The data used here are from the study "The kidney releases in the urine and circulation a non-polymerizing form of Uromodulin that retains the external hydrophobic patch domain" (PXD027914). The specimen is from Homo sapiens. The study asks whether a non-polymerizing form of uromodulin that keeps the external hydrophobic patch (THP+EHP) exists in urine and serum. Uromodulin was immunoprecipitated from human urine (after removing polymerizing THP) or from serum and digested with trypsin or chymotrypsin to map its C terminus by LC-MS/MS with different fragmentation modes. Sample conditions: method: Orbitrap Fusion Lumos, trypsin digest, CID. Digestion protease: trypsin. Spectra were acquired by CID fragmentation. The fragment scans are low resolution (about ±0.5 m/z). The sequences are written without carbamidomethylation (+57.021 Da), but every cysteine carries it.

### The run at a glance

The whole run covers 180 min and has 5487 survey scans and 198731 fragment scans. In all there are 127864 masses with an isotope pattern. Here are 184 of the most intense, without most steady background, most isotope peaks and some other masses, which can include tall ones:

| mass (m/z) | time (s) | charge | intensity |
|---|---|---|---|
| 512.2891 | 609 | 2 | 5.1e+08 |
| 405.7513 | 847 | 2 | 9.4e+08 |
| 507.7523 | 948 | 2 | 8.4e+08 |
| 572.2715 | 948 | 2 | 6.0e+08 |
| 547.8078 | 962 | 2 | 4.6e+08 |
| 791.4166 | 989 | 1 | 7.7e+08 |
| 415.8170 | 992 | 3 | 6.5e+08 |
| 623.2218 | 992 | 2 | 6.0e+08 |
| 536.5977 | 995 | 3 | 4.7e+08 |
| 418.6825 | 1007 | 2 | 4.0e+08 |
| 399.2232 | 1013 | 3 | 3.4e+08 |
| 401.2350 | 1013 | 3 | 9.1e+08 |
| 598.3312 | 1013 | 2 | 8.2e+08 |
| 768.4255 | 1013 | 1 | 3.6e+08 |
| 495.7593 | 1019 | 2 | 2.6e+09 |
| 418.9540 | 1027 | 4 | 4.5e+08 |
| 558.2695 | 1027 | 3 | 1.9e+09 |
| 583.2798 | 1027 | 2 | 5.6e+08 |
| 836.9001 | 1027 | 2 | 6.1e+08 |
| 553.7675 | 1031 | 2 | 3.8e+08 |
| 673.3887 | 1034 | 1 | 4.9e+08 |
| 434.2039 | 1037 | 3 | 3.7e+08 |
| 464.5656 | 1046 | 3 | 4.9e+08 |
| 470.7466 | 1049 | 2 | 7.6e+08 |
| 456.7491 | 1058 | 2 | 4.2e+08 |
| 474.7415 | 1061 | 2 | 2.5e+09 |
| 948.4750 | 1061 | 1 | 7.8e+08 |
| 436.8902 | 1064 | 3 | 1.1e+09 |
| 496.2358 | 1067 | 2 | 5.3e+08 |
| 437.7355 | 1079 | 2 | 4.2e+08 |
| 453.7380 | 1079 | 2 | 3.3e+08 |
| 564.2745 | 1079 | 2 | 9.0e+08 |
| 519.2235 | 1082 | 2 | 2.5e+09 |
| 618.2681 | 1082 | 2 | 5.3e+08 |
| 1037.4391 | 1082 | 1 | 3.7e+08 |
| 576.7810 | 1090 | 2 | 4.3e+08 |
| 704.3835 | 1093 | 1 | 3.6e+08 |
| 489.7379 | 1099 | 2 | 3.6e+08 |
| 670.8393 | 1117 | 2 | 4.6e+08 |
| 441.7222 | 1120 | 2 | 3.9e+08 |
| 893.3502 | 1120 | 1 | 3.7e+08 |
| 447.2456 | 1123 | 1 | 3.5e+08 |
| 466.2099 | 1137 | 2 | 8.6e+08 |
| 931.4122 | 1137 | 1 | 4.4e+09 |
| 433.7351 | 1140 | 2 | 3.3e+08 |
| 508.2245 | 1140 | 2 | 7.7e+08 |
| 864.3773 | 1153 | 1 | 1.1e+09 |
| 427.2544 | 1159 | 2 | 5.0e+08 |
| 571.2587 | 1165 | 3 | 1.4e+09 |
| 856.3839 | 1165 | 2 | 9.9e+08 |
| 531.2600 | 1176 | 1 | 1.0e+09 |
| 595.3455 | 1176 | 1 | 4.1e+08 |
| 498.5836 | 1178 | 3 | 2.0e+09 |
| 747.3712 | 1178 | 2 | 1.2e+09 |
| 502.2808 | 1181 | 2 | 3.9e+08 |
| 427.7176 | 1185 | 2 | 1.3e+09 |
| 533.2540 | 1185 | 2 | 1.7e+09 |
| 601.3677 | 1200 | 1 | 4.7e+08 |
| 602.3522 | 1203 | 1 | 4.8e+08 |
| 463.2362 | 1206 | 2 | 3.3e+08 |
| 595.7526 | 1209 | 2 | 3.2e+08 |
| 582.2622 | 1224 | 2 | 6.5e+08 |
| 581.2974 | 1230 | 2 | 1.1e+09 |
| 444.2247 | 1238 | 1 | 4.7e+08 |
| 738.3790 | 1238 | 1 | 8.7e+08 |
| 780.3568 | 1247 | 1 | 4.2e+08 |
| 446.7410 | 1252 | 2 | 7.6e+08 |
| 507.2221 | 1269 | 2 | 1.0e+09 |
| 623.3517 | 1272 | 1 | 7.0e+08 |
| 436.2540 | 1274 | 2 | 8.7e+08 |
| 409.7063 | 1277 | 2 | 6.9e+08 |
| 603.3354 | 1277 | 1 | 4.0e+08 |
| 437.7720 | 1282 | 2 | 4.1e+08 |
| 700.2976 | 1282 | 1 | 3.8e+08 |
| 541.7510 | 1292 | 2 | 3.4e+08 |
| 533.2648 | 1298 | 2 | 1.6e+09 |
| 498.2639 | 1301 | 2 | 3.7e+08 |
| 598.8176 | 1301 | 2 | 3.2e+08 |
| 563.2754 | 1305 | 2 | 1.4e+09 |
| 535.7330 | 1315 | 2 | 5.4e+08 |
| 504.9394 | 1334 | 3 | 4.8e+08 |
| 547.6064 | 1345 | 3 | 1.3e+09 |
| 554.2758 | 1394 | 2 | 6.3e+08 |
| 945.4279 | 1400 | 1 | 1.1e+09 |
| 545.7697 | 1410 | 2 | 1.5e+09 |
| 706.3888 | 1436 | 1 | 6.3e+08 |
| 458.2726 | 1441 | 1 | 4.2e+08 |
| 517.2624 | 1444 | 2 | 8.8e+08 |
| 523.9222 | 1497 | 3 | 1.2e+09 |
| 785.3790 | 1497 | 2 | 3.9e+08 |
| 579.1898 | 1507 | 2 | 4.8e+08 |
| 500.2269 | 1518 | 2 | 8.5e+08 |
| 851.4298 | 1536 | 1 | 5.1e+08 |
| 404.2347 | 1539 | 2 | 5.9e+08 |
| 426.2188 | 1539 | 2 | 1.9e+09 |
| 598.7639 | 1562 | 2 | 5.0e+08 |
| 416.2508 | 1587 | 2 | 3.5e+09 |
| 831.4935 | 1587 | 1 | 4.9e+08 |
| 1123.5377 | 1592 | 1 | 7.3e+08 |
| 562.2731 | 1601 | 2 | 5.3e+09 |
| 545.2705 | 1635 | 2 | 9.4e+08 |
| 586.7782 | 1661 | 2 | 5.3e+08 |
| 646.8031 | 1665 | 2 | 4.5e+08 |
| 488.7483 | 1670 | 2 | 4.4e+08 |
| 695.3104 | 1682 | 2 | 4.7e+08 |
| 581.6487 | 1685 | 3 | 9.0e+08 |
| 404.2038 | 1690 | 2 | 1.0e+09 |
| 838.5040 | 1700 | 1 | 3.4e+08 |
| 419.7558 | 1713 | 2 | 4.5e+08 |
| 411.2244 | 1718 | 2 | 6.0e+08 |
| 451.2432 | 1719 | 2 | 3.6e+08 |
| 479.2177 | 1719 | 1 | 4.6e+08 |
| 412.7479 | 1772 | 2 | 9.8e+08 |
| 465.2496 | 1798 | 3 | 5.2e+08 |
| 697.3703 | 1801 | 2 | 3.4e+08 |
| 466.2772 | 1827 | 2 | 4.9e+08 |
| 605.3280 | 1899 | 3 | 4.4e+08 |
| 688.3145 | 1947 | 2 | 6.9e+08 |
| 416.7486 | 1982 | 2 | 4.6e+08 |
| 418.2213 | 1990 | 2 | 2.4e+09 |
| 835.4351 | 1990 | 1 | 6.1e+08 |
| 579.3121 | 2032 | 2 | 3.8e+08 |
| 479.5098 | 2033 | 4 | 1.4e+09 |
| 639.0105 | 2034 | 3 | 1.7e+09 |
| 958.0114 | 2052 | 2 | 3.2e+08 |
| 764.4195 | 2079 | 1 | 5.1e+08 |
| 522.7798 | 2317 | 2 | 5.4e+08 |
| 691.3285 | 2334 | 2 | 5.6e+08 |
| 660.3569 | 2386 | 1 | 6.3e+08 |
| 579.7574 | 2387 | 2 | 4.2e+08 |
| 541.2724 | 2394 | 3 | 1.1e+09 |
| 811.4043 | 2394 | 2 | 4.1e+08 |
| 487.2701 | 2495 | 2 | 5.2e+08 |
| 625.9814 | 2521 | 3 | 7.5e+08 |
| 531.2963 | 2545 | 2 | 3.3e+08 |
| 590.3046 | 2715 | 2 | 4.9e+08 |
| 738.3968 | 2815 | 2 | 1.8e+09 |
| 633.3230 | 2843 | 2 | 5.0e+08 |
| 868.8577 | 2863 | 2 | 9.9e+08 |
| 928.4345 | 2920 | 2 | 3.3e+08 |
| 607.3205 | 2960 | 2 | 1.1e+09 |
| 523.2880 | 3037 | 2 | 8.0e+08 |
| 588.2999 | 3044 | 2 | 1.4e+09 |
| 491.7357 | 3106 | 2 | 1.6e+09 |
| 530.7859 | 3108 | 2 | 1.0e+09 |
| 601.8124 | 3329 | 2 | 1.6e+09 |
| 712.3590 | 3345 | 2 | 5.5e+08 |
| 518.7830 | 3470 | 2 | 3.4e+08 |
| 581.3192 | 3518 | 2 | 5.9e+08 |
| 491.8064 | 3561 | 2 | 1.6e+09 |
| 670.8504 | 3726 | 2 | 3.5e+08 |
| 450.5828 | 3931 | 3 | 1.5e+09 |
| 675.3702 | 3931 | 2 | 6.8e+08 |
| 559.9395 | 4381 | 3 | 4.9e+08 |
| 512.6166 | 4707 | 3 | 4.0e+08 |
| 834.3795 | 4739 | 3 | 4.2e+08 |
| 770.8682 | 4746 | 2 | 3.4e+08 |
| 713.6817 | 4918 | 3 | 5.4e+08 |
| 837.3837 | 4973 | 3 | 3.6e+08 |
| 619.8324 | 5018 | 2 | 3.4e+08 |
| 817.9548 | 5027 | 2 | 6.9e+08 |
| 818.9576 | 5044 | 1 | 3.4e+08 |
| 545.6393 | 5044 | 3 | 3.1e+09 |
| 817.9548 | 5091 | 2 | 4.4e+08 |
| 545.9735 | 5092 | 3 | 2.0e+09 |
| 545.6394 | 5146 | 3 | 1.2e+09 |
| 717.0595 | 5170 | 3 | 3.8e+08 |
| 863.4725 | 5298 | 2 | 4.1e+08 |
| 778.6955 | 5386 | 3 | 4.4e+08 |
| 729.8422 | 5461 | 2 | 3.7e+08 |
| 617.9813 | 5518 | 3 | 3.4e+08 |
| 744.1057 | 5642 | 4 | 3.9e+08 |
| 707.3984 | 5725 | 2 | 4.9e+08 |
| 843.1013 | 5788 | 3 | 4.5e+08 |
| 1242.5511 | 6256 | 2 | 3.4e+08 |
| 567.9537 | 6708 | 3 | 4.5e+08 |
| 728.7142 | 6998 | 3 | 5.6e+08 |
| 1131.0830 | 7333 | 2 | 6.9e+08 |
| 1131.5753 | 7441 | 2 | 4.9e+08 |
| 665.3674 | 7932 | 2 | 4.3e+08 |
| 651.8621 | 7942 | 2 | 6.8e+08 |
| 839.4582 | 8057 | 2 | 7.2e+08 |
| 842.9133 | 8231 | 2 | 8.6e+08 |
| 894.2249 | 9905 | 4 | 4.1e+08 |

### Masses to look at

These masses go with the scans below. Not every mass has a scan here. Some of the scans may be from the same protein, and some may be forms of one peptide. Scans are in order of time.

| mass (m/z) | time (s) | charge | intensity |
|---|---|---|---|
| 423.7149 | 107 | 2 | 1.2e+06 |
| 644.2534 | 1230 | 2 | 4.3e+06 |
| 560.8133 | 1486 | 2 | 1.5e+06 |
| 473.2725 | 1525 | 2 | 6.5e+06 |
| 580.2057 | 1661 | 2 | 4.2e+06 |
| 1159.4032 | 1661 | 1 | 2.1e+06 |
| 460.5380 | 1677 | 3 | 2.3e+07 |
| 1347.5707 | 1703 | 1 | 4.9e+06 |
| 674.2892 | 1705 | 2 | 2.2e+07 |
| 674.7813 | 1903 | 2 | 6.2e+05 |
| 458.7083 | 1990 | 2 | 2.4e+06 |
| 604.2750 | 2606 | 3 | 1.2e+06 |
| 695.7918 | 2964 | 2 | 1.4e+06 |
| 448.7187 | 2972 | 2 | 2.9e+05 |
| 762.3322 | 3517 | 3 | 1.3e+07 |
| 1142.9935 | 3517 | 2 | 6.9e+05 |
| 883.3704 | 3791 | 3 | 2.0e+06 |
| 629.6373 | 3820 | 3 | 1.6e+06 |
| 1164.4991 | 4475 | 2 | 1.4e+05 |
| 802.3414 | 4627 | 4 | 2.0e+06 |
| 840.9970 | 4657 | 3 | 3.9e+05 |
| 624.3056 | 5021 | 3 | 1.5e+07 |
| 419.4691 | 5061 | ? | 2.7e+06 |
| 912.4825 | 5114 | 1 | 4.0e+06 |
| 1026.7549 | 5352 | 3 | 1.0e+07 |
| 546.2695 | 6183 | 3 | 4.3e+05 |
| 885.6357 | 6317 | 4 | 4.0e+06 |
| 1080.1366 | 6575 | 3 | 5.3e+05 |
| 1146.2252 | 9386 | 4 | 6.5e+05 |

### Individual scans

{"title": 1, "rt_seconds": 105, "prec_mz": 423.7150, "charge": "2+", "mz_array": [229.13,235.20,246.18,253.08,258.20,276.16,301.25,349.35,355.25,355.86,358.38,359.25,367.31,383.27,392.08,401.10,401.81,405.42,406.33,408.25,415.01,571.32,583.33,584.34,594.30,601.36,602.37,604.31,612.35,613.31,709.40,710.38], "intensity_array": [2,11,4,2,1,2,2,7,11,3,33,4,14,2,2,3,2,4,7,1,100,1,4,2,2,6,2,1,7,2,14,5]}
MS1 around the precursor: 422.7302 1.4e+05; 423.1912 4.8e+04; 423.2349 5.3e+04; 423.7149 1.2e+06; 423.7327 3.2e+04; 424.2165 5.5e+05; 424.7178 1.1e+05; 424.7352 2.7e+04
Proposed peptides:
  HPTQHNL, firm
Source protein: Pro-epidermal growth factor (EGF, P01133)
What each peak is: 415.01 = p-H2O²⁺, 358.38 = b6²⁺, 709.40 = y6, 235.20 = b2, 355.25 = y6²⁺, 612.35 = y5, 601.36 = b5, 710.38 = y6+i, 246.18 = y2, 583.33 = b5-H2O, 383.27 = y3, 613.31 = y5+i, 602.37 = b5+i

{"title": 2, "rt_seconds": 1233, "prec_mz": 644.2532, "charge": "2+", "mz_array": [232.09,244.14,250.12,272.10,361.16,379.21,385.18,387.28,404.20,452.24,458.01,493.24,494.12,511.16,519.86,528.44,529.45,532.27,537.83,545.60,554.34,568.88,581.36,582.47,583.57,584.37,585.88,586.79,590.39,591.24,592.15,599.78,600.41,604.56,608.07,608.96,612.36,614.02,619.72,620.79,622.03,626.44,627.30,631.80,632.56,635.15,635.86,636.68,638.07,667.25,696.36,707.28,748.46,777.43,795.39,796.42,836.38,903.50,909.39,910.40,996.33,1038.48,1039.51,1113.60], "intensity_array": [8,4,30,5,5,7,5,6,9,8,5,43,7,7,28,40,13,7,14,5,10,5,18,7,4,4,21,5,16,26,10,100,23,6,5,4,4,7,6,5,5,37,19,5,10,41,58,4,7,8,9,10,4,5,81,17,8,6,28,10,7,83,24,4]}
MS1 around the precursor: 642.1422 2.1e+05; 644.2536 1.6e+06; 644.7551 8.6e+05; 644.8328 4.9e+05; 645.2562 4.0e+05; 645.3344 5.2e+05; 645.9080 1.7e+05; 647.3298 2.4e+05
Proposed peptides:
  KYCEDVNECA, firm
Source protein: Pro-epidermal growth factor (EGF, P01133)
What each peak is: 599.78 = b9²⁺, 1038.48 = b8, 795.39 = b6, 493.24 = y4, 635.15 = p-H2O²⁺, 250.12 = y2, 909.39 = b7, 519.86 = b8²⁺, 1039.51 = b8+i, 581.36 = b4, 796.42 = b6+i, 910.40 = b7+i, 707.28 = y6, 696.36 = b5, 836.38 = y7, 452.24 = b3, 232.09 = y2-H2O, 996.33 = y8, 379.21 = y3, 582.47 = b4+i, 494.12 = y4+i, 777.43 = b6-H2O, 361.16 = y3-H2O

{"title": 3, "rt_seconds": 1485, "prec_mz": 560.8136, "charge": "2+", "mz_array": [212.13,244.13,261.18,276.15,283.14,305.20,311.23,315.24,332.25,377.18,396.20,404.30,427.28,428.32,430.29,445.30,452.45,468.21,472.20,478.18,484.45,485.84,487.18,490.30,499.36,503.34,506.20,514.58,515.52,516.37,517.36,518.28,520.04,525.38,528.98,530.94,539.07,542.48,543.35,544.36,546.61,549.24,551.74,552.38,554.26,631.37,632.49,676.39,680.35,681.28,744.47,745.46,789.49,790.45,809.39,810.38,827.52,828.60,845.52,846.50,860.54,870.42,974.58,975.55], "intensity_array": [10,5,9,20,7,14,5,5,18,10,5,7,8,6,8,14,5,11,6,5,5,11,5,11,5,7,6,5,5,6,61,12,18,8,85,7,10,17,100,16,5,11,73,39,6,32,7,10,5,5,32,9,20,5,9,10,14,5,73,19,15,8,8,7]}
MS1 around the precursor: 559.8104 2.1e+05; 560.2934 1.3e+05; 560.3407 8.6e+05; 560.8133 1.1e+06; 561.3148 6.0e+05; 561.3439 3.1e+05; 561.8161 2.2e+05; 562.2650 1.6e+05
Proposed peptides:
  M(ox)KTIWIANK, firm
Source protein: Pro-epidermal growth factor (EGF, P01133)
What each peak is: 845.52 = y7, 551.74 = p-H2O²⁺, 744.47 = y6, 631.37 = y5, 789.49 = b6, 276.15 = b2, 846.50 = y7+i, 332.25 = y3, 860.54 = b7, 827.52 = y7-H2O, 445.30 = y4, 490.30 = b4, 676.39 = b5, 377.18 = b3, 261.18 = y2, 745.46 = y6+i, 427.28 = y4-H2O, 974.58 = b8, 632.49 = y5+i, 472.20 = b4-H2O, 790.45 = b6+i, 828.60 = y7-H2O+i, 244.13 = y2-NH3, 315.24 = y3-NH3

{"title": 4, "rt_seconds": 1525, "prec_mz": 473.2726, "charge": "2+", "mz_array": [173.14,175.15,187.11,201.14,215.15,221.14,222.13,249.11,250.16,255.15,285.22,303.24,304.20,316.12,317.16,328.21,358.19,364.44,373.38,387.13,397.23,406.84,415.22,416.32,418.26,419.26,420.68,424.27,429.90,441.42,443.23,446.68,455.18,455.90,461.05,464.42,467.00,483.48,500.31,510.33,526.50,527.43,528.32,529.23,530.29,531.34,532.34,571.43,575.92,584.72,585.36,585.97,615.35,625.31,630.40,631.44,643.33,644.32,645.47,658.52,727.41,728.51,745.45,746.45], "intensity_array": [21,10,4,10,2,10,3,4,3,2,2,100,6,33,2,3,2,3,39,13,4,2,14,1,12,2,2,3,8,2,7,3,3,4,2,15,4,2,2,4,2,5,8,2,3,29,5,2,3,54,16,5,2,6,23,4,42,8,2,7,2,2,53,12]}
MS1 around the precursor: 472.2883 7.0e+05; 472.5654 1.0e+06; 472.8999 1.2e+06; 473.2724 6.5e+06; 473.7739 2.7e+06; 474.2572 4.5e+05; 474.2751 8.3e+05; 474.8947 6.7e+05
Proposed peptides:
  SLDVLDKR, firm
Source protein: Pro-epidermal growth factor (EGF, P01133)
What each peak is: 303.24 = y2, 745.45 = y6, 643.33 = b6, 373.38 = y6²⁺, 316.12 = b3, 531.34 = y4, 630.40 = y5, 173.14 = a2, 464.42 = p-H2O²⁺, 415.22 = b4, 418.26 = y3, 746.45 = y6+i, 201.14 = b2, 175.15 = y1, 644.32 = b6+i, 429.90 = y7²⁺, 528.32 = b5, 625.31 = b6-H2O, 532.34 = y4+i, 397.23 = b4-H2O, 510.33 = b5-H2O, 631.44 = y5+i, 419.26 = y3+i, 285.22 = y2-H2O, 500.31 = a5, 529.23 = b5+i, 416.32 = b4+i

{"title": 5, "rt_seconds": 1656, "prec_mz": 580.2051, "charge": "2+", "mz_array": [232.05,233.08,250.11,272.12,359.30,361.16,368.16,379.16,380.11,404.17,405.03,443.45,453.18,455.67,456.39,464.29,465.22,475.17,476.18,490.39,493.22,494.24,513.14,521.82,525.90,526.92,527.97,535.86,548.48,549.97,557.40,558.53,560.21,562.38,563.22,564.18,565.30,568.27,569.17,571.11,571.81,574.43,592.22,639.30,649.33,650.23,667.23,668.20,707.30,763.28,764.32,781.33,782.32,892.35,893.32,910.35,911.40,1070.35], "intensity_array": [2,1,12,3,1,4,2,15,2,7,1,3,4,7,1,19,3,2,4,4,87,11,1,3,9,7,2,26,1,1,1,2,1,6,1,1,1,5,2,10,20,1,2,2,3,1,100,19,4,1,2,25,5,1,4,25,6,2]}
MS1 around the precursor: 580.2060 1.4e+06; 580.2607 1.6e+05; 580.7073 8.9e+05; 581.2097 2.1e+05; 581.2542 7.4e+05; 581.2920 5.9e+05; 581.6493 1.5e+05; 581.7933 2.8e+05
Compared with scan 2, this peptide measures about 128.10 Da lighter. Shared peaks include scan 2's y2, y3, y4 and y6. Moved by the same mass: that scan's b4 to 453.18 (b3 here), b5 to 568.27 (b4 here), b6 to 667.23 (b5 here), b7 to 781.33 (b6 here), b8 to 910.35 (b7 here).
Proposed peptides:
  YCEDVNECA, firm
Source protein: Pro-epidermal growth factor (EGF, P01133)
What each peak is: 667.23 = b5, 493.22 = y4, 781.33 = b6, 910.35 = b7, 668.20 = b5+i, 379.16 = y3, 250.11 = y2, 494.24 = y4+i, 571.11 = p-H2O²⁺, 911.40 = b7+i, 782.32 = b6+i, 568.27 = b4, 707.30 = y6, 361.16 = y3-H2O, 453.18 = b3, 476.18 = y4-NH3, 893.32 = b7-NH3, 649.33 = b5-H2O, 639.30 = a5, 475.17 = y4-H2O, 764.32 = b6-NH3, 592.22 = y5, 569.17 = b4+i, 380.11 = y3+i, 1070.35 = b8, 650.23 = b5-H2O+i

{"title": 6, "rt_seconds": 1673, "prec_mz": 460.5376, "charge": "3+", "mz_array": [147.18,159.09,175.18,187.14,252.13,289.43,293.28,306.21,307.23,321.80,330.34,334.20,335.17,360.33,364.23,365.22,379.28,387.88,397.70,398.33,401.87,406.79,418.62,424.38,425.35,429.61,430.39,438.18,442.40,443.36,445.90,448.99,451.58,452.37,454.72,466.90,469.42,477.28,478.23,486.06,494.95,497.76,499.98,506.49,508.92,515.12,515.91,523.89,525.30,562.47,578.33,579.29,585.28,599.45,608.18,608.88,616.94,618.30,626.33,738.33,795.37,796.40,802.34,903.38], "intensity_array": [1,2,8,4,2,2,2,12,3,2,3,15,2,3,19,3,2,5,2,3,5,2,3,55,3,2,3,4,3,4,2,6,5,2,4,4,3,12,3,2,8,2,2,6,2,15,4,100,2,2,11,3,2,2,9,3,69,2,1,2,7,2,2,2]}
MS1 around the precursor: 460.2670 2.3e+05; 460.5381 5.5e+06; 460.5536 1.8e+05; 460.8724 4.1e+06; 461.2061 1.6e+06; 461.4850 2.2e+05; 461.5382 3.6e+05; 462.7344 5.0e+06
Proposed peptides:
  FWNHGCTLGCK, firm
Source protein: Pro-epidermal growth factor (EGF, P01133)
What each peak is: 523.89 = y9²⁺, 616.94 = y10²⁺, 364.23 = y3, 515.12 = y9-H2O²⁺ or y9-NH3²⁺, 334.20 = b2, 477.28 = y4, 306.21 = a2, 578.33 = y5, 795.37 = y7, 401.87 = b6²⁺, 466.90 = y8²⁺, 398.33 = y7²⁺, 579.29 = y5+i, 365.22 = y3+i, 478.23 = y4+i, 508.92 = b8²⁺, 159.09 = imm W, 903.38 = b7, 738.33 = y6, 802.34 = b6, 585.28 = b4, 796.40 = y7+i, 147.18 = y1

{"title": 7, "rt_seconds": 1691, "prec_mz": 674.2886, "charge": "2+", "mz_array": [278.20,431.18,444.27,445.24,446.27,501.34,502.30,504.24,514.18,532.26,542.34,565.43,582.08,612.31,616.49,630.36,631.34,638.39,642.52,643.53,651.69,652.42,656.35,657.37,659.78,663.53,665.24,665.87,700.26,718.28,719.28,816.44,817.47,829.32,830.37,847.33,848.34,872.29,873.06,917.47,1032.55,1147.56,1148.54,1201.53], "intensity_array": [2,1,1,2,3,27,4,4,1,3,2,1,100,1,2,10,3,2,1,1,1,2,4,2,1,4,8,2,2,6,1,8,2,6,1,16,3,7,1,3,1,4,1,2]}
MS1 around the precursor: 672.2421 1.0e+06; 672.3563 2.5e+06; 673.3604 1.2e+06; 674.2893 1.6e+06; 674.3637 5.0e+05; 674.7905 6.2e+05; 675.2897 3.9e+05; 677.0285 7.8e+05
Proposed peptides:
  AEDDTWEPEQK, firm
Source protein: Pro-epidermal growth factor (EGF, P01133)
What each peak is: 501.34 = y4, 847.33 = b7, 630.36 = y5, 665.24 = p-H2O²⁺, 816.44 = y6, 829.32 = b7-H2O, 718.28 = b6, 1147.56 = y9, 504.24 = a5, 502.30 = y4+i, 532.26 = b5, 848.34 = b7+i, 917.47 = y7, 631.34 = y5+i, 700.26 = b6-H2O, 1201.53 = b10, 817.47 = y6+i, 830.37 = b7-H2O+i, 1148.54 = y9+i, 719.28 = b6+i

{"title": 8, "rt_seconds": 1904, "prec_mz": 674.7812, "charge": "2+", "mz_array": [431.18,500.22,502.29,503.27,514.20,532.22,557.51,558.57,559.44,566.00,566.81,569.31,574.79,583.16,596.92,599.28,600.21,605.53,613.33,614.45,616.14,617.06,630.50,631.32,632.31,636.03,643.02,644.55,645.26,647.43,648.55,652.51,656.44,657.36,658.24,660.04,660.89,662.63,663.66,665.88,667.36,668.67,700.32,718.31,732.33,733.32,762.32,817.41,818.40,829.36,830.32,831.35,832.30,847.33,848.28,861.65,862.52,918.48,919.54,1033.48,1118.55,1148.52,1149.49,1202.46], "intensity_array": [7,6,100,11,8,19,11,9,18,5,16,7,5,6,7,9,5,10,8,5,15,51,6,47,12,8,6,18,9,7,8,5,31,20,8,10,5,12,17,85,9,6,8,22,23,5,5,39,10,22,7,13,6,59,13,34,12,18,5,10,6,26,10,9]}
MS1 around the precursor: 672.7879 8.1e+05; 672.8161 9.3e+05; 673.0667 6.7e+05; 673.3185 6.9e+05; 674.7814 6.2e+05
Against scan 7, this peptide measures about 0.99 Da heavier. The peaks in common include scan 7's b5, b6 and b7.
Proposed peptides:
  AEDDTWEPEQ(deam)K, good
Source protein: Pro-epidermal growth factor (EGF, P01133)
What each peak is: 502.29 = y4, 665.88 = p-H2O²⁺, 847.33 = b7, 631.32 = y5, 817.41 = y6, 1148.52 = y9, 718.31 = b6, 829.36 = b7-H2O, 532.22 = b5, 918.48 = y7, 848.28 = b7+i, 632.31 = y5+i, 503.27 = y4+i, 818.40 = y6+i, 1149.49 = y9+i, 1033.48 = y8, 1202.46 = b10, 700.32 = b6-H2O, 514.20 = b5-H2O, 613.33 = y5-H2O, 431.18 = b4, 919.54 = y7+i, 574.79 = y9²⁺

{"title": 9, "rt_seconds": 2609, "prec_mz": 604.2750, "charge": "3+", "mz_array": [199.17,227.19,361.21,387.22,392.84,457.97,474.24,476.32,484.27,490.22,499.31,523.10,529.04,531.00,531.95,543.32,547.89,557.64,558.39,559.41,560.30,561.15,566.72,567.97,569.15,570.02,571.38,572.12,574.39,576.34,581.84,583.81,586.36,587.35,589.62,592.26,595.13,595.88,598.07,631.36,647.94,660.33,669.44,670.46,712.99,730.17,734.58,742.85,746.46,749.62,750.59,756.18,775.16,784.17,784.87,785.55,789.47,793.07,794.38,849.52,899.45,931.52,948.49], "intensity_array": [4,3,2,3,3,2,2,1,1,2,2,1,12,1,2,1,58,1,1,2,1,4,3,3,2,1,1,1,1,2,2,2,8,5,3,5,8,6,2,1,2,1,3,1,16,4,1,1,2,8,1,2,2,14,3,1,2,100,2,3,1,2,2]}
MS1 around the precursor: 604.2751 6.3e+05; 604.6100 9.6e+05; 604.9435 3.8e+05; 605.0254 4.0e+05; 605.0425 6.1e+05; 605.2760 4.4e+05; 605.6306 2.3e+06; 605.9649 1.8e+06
Proposed peptides:
  LICSCDYDGGSVHISK, firm
Source protein: Pro-epidermal growth factor (EGF, P01133)
What each peak is: 793.07 = y14²⁺, 712.99 = y13²⁺, 784.17 = y14-H2O²⁺ or y8, 529.04 = y14³⁺, 199.17 = a2, 227.19 = b2, 849.52 = y15²⁺, 566.72 = y15³⁺, 669.44 = y12²⁺, 392.84 = y8²⁺, 589.62 = y11²⁺, 387.22 = b3, 474.24 = b4

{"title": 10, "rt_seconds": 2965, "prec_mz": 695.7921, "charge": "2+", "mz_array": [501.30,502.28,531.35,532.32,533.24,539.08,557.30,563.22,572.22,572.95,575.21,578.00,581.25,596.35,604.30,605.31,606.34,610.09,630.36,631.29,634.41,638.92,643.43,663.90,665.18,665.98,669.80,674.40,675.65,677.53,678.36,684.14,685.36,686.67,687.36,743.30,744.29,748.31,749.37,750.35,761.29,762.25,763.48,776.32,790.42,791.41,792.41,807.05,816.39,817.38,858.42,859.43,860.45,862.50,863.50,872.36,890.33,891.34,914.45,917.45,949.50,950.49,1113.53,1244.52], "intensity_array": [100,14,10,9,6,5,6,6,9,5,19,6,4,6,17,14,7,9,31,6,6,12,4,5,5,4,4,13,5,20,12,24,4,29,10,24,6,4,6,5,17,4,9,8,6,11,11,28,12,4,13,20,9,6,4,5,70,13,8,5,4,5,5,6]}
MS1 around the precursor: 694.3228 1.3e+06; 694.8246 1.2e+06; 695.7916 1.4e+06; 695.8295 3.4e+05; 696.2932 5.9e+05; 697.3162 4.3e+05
Relative to scan 7, this peptide measures about 43.01 Da heavier. Recurring here: that scan's y4, y5, y6 and y7. Shifted by that mass: scan 7's b5 to 575.21, b6 to 761.29, b7 to 890.33, b10 to 1244.52.
Proposed peptides:
  (carb)-AEDDTWEPEQK, good
Source protein: Pro-epidermal growth factor (EGF, P01133)
What each peak is: 501.30 = y4, 890.33 = b7, 630.36 = y5, 686.67 = p-H2O²⁺, 743.30 = b6-H2O, 575.21 = b5, 761.29 = b6, 502.28 = y4+i, 891.34 = b7+i, 816.39 = y6, 638.92 = y10²⁺, 631.29 = y5+i, 1244.52 = b10, 557.30 = b5-H2O, 744.29 = b6-H2O+i, 872.36 = b7-H2O, 917.45 = y7, 762.25 = b6+i, 817.38 = y6+i

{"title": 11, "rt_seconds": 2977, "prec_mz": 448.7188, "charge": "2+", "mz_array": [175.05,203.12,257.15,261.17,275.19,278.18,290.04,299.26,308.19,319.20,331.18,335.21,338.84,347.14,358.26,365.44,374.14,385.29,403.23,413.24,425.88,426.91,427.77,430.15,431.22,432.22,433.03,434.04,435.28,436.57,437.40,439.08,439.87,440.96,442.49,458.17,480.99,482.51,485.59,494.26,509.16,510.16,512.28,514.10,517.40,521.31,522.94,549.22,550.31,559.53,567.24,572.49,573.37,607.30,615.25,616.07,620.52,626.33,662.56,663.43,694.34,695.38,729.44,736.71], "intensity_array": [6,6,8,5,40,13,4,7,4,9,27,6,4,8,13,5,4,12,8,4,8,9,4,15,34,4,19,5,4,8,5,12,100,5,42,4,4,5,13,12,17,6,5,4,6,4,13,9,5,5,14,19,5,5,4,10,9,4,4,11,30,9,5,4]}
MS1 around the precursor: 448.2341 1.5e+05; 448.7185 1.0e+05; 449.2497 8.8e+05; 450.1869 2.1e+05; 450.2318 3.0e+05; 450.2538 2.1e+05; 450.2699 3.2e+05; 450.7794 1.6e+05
Proposed peptides:
  AMSLFGDR, firm
Source protein: Pro-epidermal growth factor (EGF, P01133)
What each peak is: 439.87 = p-H2O²⁺, 694.34 = y6, 494.26 = y4, 385.29 = b4-H2O, 695.38 = y6+i, 347.14 = y3, 403.23 = b4, 203.12 = b2

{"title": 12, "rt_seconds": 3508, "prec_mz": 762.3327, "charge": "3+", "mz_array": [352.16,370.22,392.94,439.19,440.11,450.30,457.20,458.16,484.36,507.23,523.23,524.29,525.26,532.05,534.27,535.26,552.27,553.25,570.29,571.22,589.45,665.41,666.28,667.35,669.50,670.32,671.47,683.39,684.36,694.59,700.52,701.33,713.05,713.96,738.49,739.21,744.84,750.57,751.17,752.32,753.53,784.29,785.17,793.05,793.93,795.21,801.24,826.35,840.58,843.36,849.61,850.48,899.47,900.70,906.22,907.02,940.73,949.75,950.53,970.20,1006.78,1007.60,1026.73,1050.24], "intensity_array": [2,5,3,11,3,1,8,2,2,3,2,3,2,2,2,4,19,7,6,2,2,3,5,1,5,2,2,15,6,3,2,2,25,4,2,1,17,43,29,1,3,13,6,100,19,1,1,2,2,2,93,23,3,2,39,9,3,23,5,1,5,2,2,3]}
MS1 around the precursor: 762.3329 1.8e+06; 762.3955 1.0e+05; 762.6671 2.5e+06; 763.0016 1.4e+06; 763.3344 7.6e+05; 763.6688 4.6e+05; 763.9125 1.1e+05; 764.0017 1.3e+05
Compared with scan 9, the neutral mass is about 474.17 Da heavier. The peaks in common include that scan's y12²⁺, y13²⁺, y14²⁺ and y15²⁺.
Proposed peptides:
  EGSNSLICSCDYDGGSVHISK, firm
Source protein: Pro-epidermal growth factor (EGF, P01133)
What each peak is: 793.05 = y14²⁺, 849.61 = y15²⁺, 906.22 = y16²⁺, 751.17 = b13²⁺, 713.05 = y13²⁺, 949.75 = y17²⁺, 683.39 = b7-H2O, 784.29 = y8, 457.20 = b5-H2O, 785.17 = y8+i, 570.29 = b6-H2O, 370.22 = b4-H2O, 669.50 = y12²⁺, 1050.24 = y19²⁺, 899.47 = y9, 532.05 = y10²⁺, 484.36 = y4

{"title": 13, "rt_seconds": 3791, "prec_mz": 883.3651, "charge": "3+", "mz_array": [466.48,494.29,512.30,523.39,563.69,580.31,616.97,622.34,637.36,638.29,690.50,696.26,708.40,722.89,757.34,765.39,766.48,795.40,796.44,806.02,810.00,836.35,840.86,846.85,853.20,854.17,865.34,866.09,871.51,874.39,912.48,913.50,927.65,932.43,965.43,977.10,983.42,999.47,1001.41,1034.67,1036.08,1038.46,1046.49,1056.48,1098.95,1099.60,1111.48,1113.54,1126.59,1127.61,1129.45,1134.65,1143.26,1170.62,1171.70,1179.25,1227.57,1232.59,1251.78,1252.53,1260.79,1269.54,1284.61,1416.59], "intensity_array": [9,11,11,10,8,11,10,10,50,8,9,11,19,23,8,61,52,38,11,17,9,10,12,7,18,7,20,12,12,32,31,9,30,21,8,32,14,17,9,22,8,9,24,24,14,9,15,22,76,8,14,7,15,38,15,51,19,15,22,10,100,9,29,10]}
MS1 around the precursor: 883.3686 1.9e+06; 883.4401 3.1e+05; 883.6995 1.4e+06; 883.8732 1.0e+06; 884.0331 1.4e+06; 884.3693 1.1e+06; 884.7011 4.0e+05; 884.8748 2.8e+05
Compared with scan 6, the neutral mass is about 1268.48 Da heavier. Recurring here: that scan's y10²⁺. Shifted by that mass, divided by the ion's charge: scan 6's b6²⁺ to 1036.08 (b16²⁺ here), b8²⁺ to 1143.26 (b18²⁺ here).
Proposed peptides:
  KYCEDVNECAFWNHGCTLGCK, firm
Source protein: Pro-epidermal growth factor (EGF, P01133)
What each peak is: 1260.79 = y20²⁺, 1179.25 = y19²⁺, 795.40 = y7 or b6, 977.10 = y16²⁺, 927.65 = y15²⁺ or b14²⁺, 1046.49 = y9, 1034.67 = y17²⁺, 1251.78 = b20²⁺ or y20-H2O²⁺, 932.43 = y8, 806.02 = y13²⁺, 1143.26 = b18²⁺, 1232.59 = y10, 1098.95 = y18²⁺, 840.86 = y20³⁺, 696.26 = b5, 1416.59 = b11, 616.97 = y10²⁺, 1038.46 = b8, 690.50 = y11²⁺, 1269.54 = b10, 1036.08 = b16²⁺

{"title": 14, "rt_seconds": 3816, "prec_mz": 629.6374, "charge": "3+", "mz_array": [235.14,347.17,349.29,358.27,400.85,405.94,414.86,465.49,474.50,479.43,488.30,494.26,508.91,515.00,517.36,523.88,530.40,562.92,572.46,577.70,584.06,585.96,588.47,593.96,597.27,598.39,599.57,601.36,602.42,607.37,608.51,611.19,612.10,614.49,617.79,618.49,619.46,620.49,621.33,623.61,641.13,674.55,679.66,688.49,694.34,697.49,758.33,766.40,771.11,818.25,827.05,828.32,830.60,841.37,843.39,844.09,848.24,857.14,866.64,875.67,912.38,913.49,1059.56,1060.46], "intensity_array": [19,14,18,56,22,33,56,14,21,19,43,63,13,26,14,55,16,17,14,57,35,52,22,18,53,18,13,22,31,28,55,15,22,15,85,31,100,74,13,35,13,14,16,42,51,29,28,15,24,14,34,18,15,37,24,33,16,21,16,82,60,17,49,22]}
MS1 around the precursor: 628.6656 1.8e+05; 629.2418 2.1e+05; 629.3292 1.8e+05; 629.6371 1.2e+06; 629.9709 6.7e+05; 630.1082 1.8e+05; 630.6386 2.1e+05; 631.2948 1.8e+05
Compared with scan 11, this peptide measures about 990.47 Da heavier. The peaks in common include scan 11's y3, y4 and y6.
Proposed peptides:
  HPTQHNLFAM(ox)SLFGDR, firm
Source protein: Pro-epidermal growth factor (EGF, P01133)
What each peak is: 875.67 = y15²⁺, 494.26 = y4, 912.38 = y8, 358.27 = b6²⁺, 414.86 = b7²⁺, 523.88 = b9²⁺, 597.27 = b10²⁺, 694.34 = y6, 1059.56 = y9, 488.30 = b8²⁺, 688.49 = b12-H2O²⁺, 841.37 = y7, 584.06 = y15³⁺, 623.61 = p-H2O³⁺, 827.05 = y14²⁺, 697.49 = b12²⁺, 607.37 = y5, 771.11 = b13²⁺, 588.47 = b10-H2O²⁺, 1060.46 = y9+i, 601.36 = b5, 857.14 = b15²⁺, 479.43 = b8-H2O²⁺, 235.14 = b2, 828.32 = b7, 913.49 = y8+i, 530.40 = y9²⁺, 465.49 = b12³⁺, 347.17 = y3

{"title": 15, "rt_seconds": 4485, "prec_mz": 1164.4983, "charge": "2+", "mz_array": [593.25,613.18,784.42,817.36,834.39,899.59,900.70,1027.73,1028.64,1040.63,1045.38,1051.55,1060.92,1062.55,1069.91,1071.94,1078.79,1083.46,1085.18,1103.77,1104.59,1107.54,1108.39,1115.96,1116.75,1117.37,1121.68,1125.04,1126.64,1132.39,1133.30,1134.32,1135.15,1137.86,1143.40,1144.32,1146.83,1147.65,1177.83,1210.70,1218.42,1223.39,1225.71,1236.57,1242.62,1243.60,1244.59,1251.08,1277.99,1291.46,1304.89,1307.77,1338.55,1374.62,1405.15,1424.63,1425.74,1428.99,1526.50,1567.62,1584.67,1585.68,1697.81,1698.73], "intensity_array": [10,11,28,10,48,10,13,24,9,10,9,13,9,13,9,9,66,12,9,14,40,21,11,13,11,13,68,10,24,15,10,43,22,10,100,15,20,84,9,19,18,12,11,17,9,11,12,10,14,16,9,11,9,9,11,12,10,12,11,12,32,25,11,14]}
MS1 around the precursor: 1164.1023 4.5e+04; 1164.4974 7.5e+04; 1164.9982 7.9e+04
Proposed peptides:
  (carb)-EGSNSLICSCDYDGGSVHISK, speculative
Source protein: Pro-epidermal growth factor (EGF, P01133), if the peptide is right
What each peak is: 1078.79 = y20²⁺, 1134.32 = b10-NH3, 1584.67 = y14, 784.42 = y8, 1585.68 = y14+i, 1135.15 = b10-NH3+i, 1062.55 = y10, 1424.63 = y13, 1567.62 = y14-NH3, 613.18 = b6-H2O, 1526.50 = b13-H2O, 1697.81 = y15, 1425.74 = y13+i, 899.59 = y9

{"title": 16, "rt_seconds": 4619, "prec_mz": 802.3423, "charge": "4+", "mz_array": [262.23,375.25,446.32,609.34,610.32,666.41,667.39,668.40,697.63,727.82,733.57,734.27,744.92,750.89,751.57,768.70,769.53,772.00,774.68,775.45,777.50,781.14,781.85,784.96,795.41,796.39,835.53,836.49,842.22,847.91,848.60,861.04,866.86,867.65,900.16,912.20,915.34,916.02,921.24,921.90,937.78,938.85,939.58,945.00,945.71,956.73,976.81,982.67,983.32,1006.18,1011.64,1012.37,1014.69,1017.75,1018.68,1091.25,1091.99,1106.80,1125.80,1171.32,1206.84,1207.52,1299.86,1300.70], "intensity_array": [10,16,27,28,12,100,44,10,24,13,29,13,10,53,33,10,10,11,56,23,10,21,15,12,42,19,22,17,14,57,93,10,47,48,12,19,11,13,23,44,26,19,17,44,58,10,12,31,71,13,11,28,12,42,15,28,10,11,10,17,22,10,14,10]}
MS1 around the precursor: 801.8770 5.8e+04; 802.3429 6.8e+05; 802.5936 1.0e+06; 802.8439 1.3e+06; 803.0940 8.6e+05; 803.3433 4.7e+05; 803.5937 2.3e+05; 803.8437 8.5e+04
Proposed peptides:
  KGNCSSTVCGQDLQ(deam)SHLCM(ox)CAEGYALSR, tentative
  KGN(deam)CSSTVCGQDLQSHLCM(ox)CAEGYALSR, speculative
  KGNCSSTVCGQ(deam)DLQSHLCM(ox)CAEGYALSR, speculative
Source protein: Pro-epidermal growth factor (EGF, P01133)
What each peak is under the best match: 666.41 = y6, 847.91 = b22³⁺, 866.86 = b23³⁺, 945.00 = b25³⁺, 667.39 = y6+i, 795.41 = y7, 1017.75 = b18²⁺, 982.67 = b26³⁺, 1091.25 = b19²⁺, 609.34 = y5, 446.32 = y4, 937.78 = b17²⁺, 1206.84 = b21²⁺, 796.39 = y7+i, 1171.32 = b20²⁺, 375.25 = y3, 1299.86 = b23²⁺, 1014.69 = y17²⁺, 610.32 = y5+i, 262.23 = y2

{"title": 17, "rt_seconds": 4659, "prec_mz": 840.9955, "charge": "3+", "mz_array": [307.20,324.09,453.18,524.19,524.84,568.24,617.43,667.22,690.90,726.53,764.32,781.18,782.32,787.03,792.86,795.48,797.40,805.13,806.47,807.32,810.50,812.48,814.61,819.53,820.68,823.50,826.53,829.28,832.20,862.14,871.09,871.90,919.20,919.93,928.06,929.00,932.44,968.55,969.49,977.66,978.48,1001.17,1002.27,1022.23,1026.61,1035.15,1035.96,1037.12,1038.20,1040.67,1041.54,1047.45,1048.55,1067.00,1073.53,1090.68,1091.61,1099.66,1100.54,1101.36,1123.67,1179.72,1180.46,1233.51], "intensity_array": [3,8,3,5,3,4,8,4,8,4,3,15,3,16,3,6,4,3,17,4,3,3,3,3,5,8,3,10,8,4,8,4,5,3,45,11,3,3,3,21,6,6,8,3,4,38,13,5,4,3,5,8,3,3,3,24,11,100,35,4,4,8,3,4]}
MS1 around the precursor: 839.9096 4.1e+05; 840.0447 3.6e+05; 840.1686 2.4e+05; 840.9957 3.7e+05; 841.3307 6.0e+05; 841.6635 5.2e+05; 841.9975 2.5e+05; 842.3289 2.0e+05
Compared with scan 13, this peptide measures about 127.11 Da lighter. The peaks in common include that scan's y8, y10²⁺, y11²⁺, y13²⁺, y17²⁺ and y19²⁺.
Proposed peptides:
  YCEDVNECAFWN(deam)HGCTLGCK, firm
Source protein: Pro-epidermal growth factor (EGF, P01133)
What each peak is: 1099.66 = y18²⁺, 928.06 = y15²⁺, 1035.15 = y17²⁺, 1090.68 = y18-H2O²⁺, 977.66 = y16²⁺, 806.47 = y13²⁺, 781.18 = b6, 617.43 = y10²⁺, 1179.72 = y19²⁺, 324.09 = b2, 871.09 = y14²⁺, 1047.45 = y9, 690.90 = y11²⁺, 568.24 = b4, 726.53 = y12²⁺, 1233.51 = y10, 667.22 = b5, 307.20 = y2, 764.32 = b6-NH3, 782.32 = b6+i, 932.44 = y8, 453.18 = b3, 1048.55 = y9+i

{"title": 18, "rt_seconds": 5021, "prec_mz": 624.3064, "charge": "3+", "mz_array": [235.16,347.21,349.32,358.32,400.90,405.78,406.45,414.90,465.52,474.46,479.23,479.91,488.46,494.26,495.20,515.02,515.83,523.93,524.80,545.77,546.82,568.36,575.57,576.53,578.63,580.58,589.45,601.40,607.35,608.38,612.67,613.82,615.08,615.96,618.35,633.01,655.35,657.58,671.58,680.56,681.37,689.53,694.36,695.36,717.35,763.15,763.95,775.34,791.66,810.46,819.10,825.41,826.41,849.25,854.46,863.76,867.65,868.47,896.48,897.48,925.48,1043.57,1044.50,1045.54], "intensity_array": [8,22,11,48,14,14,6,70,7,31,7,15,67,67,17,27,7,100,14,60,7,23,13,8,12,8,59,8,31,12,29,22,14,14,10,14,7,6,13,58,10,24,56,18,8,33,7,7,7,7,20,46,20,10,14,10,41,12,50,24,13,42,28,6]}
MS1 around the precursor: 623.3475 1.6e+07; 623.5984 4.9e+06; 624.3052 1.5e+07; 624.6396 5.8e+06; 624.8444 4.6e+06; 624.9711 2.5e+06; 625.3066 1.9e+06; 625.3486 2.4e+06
Relative to scan 14, the neutral mass is about 15.99 Da lighter. The peaks in common include that scan's b6²⁺, b7²⁺, b8²⁺, b9²⁺, y3, y4, y5 and y6. Shifted by that mass, divided by the ion's charge: scan 14's b10²⁺ to 589.45, b12²⁺ to 689.53, b13²⁺ to 763.15, b15²⁺ to 849.25, y7 to 825.41.
Proposed peptides:
  HPTQHNLFAMSLFGDR, firm
Source protein: Pro-epidermal growth factor (EGF, P01133)
What each peak is: 523.93 = b9²⁺, 414.90 = b7²⁺, 494.26 = y4, 488.46 = b8²⁺, 589.45 = b10²⁺, 680.56 = b12-H2O²⁺, 694.36 = y6, 896.48 = y8, 358.32 = b6²⁺, 825.41 = y7, 1043.57 = y9, 867.65 = y15²⁺, 763.15 = b13²⁺, 607.35 = y5, 1044.50 = y9+i, 515.02 = b9-H2O²⁺, 689.53 = b12²⁺, 897.48 = y8+i, 347.21 = y3, 826.41 = y7+i, 819.10 = y14²⁺, 695.36 = y6+i, 495.20 = y4+i, 633.01 = b11²⁺, 608.38 = y5+i, 578.63 = y10²⁺ or y15³⁺, 849.25 = b15²⁺, 618.35 = p-H2O³⁺, 235.16 = b2, 601.40 = b5, 479.23 = b8-H2O²⁺, 791.66 = b14²⁺

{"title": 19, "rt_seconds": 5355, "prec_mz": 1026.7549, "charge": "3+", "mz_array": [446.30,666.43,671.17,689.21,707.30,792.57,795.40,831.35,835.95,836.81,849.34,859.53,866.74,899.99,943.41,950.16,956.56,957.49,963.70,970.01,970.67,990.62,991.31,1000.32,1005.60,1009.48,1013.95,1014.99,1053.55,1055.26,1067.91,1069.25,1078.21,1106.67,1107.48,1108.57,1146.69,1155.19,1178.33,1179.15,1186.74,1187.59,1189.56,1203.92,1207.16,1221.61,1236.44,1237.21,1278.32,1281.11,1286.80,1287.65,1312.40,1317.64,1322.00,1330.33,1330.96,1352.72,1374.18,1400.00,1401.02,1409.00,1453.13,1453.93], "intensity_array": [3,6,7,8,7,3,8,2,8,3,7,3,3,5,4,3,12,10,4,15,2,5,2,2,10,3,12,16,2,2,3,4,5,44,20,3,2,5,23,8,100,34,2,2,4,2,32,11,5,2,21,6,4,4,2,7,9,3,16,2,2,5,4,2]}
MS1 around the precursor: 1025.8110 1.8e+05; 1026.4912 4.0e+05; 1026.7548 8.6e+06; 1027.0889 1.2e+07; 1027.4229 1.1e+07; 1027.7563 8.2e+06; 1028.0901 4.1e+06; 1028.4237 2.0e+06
Proposed peptides:
  GN(deam)CSSTVCGQDLQSHLCM(ox)CAEGYALSR, tentative
  GNCSSTVCGQ(deam)DLQSHLCM(ox)CAEGYALSR, speculative
Source protein: Pro-epidermal growth factor (EGF, P01133), if the peptide is right
What each peak is under the best match: 1186.74 = y20²⁺, 1106.67 = y19²⁺, 1236.44 = y21²⁺, 1178.33 = y20-NH3²⁺, 1286.80 = y22²⁺, 956.56 = y16²⁺, 1013.95 = y17²⁺, 689.21 = b7-H2O, 835.95 = y14²⁺, 795.40 = y7, 1330.33 = y23²⁺, 707.30 = b7, 666.43 = y6, 899.99 = y15²⁺, 1078.21 = y18²⁺, 1207.16 = b21²⁺, 446.30 = y4, 1009.48 = y9-NH3, 1352.72 = b24²⁺, 792.57 = y13²⁺

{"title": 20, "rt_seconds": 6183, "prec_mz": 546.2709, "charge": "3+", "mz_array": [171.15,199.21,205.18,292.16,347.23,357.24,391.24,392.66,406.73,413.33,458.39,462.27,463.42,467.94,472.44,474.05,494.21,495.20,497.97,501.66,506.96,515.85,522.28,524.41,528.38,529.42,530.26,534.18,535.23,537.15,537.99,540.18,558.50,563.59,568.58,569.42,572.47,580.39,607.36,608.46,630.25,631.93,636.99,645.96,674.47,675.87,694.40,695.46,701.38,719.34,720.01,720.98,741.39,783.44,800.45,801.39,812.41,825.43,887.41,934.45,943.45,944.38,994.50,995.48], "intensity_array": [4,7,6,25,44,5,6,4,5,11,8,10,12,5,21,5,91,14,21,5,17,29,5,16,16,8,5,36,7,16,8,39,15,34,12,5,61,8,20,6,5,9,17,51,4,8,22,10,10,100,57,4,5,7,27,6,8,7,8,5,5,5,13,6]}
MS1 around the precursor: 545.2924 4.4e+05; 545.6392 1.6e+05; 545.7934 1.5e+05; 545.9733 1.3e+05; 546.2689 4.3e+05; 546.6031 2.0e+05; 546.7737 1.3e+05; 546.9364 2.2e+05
Relative to scan 18, this peptide measures about 234.11 Da lighter. The peaks in common include scan 18's y3, y4, y5, y6 and y7. Shifted by that mass, divided by the ion's charge: scan 18's b9²⁺ to 406.73 (b7²⁺ here), b10²⁺ to 472.44 (b8²⁺ here), b11²⁺ to 515.85 (b9²⁺ here), b12²⁺ to 572.47 (b10²⁺ here), b13²⁺ to 645.96 (b11²⁺ here).
Proposed peptides:
  TQHNLFAMSLFGDR, firm
Source protein: Pro-epidermal growth factor (EGF, P01133)
What each peak is: 494.21 = y4, 572.47 = b10²⁺, 645.96 = b11²⁺, 347.23 = y3, 540.18 = p-H2O³⁺, 563.59 = b10-H2O²⁺, 515.85 = b9²⁺, 694.40 = y6, 472.44 = b8²⁺, 607.36 = y5, 506.96 = b9-H2O²⁺ or y13-H2O³⁺, 636.99 = b11-H2O²⁺, 495.20 = y4+i, 463.42 = b8-H2O²⁺ or b4-H2O, 413.33 = y7²⁺, 695.46 = y6+i, 812.41 = b7, 825.43 = y7, 608.46 = y5+i, 943.45 = b8, 522.28 = y9²⁺, 741.39 = b6, 406.73 = b7²⁺, 674.47 = b12²⁺

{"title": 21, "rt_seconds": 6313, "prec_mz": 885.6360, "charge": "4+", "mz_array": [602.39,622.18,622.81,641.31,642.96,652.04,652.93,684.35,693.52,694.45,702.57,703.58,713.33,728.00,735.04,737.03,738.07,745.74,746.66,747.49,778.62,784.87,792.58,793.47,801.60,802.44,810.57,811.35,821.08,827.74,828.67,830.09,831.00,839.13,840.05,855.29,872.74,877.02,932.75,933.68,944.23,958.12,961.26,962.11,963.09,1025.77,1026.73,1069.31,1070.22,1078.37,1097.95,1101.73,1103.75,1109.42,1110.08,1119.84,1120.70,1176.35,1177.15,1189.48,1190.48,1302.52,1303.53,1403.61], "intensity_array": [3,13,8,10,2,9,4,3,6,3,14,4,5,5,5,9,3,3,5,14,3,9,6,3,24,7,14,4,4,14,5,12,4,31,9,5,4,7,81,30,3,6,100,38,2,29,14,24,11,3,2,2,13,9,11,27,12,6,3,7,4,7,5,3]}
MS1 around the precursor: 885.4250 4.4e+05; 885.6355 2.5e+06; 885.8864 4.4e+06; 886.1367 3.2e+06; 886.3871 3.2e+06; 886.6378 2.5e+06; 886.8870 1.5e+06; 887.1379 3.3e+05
Proposed peptides:
  N(deam)VSECSHDCVLTSEGPLCFCPEGSVLERDGK, fair
Source protein: Pro-epidermal growth factor (EGF, P01133), if the peptide is right
What each peak is: 961.26 = y17²⁺, 932.75 = y16²⁺, 839.13 = b15²⁺, 1025.77 = y18²⁺, 1119.84 = y20²⁺, 1069.31 = y19²⁺, 810.57 = b14²⁺, 747.49 = y13²⁺, 702.57 = b12²⁺, 622.18 = y16³⁺, 830.09 = b15-H2O²⁺, 641.31 = y17³⁺, 1109.42 = y29³⁺, 652.04 = b11²⁺, 1189.48 = b10, 1302.52 = b11, 1176.35 = y21²⁺, 1303.53 = b11+i, 1190.48 = b10+i, 1403.61 = b12

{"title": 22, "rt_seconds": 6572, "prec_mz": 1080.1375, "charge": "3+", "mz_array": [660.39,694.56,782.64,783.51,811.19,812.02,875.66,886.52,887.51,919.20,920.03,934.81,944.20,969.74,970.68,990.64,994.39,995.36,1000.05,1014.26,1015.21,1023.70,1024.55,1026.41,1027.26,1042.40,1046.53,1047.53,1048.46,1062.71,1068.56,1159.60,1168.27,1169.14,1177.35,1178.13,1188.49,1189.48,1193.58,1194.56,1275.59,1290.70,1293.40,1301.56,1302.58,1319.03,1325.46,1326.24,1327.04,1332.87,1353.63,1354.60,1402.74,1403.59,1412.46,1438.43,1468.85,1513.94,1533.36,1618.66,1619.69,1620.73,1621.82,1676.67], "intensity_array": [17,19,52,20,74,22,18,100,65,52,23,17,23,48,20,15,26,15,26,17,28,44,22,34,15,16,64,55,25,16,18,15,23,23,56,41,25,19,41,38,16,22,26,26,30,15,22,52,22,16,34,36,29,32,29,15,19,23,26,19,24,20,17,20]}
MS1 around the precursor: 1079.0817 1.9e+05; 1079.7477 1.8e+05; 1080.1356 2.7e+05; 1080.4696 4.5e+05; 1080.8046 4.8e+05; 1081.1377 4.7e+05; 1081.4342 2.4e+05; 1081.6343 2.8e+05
Proposed peptides:
  NVSECSHDCVLTSEGPLCFCPEGSVLER, good
Source protein: Pro-epidermal growth factor (EGF, P01133)
What each peak is: 886.52 = y8, 811.19 = y14²⁺, 887.51 = y8+i, 1046.53 = y9, 1177.35 = b20²⁺, 919.20 = y16²⁺, 782.64 = y13²⁺, 969.74 = y17²⁺, 1023.70 = b18²⁺, 1193.58 = y10, 1194.56 = y10+i, 1354.60 = y11+i, 1353.63 = y11, 1026.41 = y18²⁺, 1402.74 = b25-H2O²⁺ or b12, 1301.56 = b11, 1188.49 = b10, 1619.69 = b14+i, 1325.46 = y23²⁺, 1618.66 = b14, 1189.48 = b10+i, 875.66 = y15²⁺, 660.39 = y6, 1042.40 = y27³⁺, 1319.03 = b23²⁺

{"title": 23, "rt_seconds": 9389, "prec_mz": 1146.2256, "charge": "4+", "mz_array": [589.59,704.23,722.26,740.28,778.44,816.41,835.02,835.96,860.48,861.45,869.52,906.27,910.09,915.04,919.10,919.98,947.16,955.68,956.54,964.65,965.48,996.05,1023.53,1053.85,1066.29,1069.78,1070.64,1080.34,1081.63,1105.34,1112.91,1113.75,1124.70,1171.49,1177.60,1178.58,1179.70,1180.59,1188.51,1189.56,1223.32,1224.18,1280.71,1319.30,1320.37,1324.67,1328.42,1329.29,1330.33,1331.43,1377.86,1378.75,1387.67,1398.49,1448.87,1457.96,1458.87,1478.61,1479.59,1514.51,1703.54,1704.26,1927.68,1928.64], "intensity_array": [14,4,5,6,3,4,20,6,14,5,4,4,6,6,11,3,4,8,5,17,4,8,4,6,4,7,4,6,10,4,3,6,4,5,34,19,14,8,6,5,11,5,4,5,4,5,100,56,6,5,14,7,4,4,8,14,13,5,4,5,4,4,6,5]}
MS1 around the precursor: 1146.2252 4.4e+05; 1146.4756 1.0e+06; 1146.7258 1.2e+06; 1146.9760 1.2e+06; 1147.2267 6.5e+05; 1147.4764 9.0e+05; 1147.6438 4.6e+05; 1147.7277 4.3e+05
Proposed peptides:
  TCSGCSSPDNGGCSQLCVPLSPVSWECDCFPGYDLQLDEK, good
Source protein: Pro-epidermal growth factor (EGF, P01133)
What each peak is: 1328.42 = y22²⁺, 1177.60 = y10, 835.02 = b16²⁺, 1178.58 = y10+i, 964.65 = b18²⁺, 1377.86 = y23²⁺, 1457.96 = y24²⁺, 589.59 = y10²⁺, 860.48 = y7, 1223.32 = y20²⁺, 1081.63 = y17²⁺, 1448.87 = y24-H2O²⁺, 740.28 = b7, 1927.68 = b18, 1928.64 = b18+i, 861.45 = y7+i, 1324.67 = y11, 722.26 = b7-H2O, 1066.29 = b10, 1105.34 = b11-H2O, 1023.53 = y8, 1112.91 = b21²⁺

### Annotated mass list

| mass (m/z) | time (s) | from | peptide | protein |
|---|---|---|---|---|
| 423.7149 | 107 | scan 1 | HPTQHNL | EGF |
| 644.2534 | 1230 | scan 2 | KYCEDVNECA | EGF |
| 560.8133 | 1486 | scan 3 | M(ox)KTIWIANK | EGF |
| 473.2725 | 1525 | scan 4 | SLDVLDKR | EGF |
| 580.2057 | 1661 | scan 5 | YCEDVNECA | EGF |
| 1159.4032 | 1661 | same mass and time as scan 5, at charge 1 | YCEDVNECA | EGF |
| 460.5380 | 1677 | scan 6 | FWNHGCTLGCK | EGF |
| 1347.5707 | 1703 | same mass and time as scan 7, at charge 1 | AEDDTWEPEQK | EGF |
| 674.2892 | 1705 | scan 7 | AEDDTWEPEQK | EGF |
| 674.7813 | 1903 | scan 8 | AEDDTWEPEQ(deam)K | EGF |
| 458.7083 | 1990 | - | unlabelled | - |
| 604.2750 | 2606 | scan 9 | LICSCDYDGGSVHISK | EGF |
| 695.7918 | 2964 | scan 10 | (carb)-AEDDTWEPEQK | EGF |
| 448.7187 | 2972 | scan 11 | AMSLFGDR | EGF |
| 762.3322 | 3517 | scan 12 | EGSNSLICSCDYDGGSVHISK | EGF |
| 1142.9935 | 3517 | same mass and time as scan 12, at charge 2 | EGSNSLICSCDYDGGSVHISK | EGF |
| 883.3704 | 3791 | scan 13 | KYCEDVNECAFWNHGCTLGCK | EGF |
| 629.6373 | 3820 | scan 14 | HPTQHNLFAM(ox)SLFGDR | EGF |
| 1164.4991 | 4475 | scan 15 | (carb)-EGSNSLICSCDYDGGSVHISK (only a guess) | EGF, if the peptide is right |
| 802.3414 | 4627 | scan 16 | KGNCSSTVCGQDLQ(deam)SHLCM(ox)CAEGYALSR (site uncertain) | EGF |
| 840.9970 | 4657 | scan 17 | YCEDVNECAFWN(deam)HGCTLGCK | EGF |
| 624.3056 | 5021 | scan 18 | HPTQHNLFAMSLFGDR | EGF |
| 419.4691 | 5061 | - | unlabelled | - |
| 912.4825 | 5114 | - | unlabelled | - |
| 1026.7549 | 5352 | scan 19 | GN(deam)CSSTVCGQDLQSHLCM(ox)CAEGYALSR (uncertain) | EGF, if the peptide is right |
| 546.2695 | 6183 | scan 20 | TQHNLFAMSLFGDR | EGF |
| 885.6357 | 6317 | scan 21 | N(deam)VSECSHDCVLTSEGPLCFCPEGSVLERDGK (uncertain) | EGF, if the peptide is right |
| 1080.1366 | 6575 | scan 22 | NVSECSHDCVLTSEGPLCFCPEGSVLER | EGF |
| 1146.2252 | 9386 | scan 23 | TCSGCSSPDNGGCSQLCVPLSPVSWECDCFPGYDLQLDEK | EGF |

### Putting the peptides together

- Scans 1, 2, 3, 4, 5, 6, 7, 8, 9, 10, 11, 12, 13, 14, 16, 17, 18, 20, 22 and 23: 17 peptides of Pro-epidermal growth factor (EGF, P01133). These scans cover residues 206-213, 222-258, 266-274, 306-316, 322-349, 352-372, 404-431 and 435-474 of its 1207 residues. Scans 15, 19 and 21 may belong here too.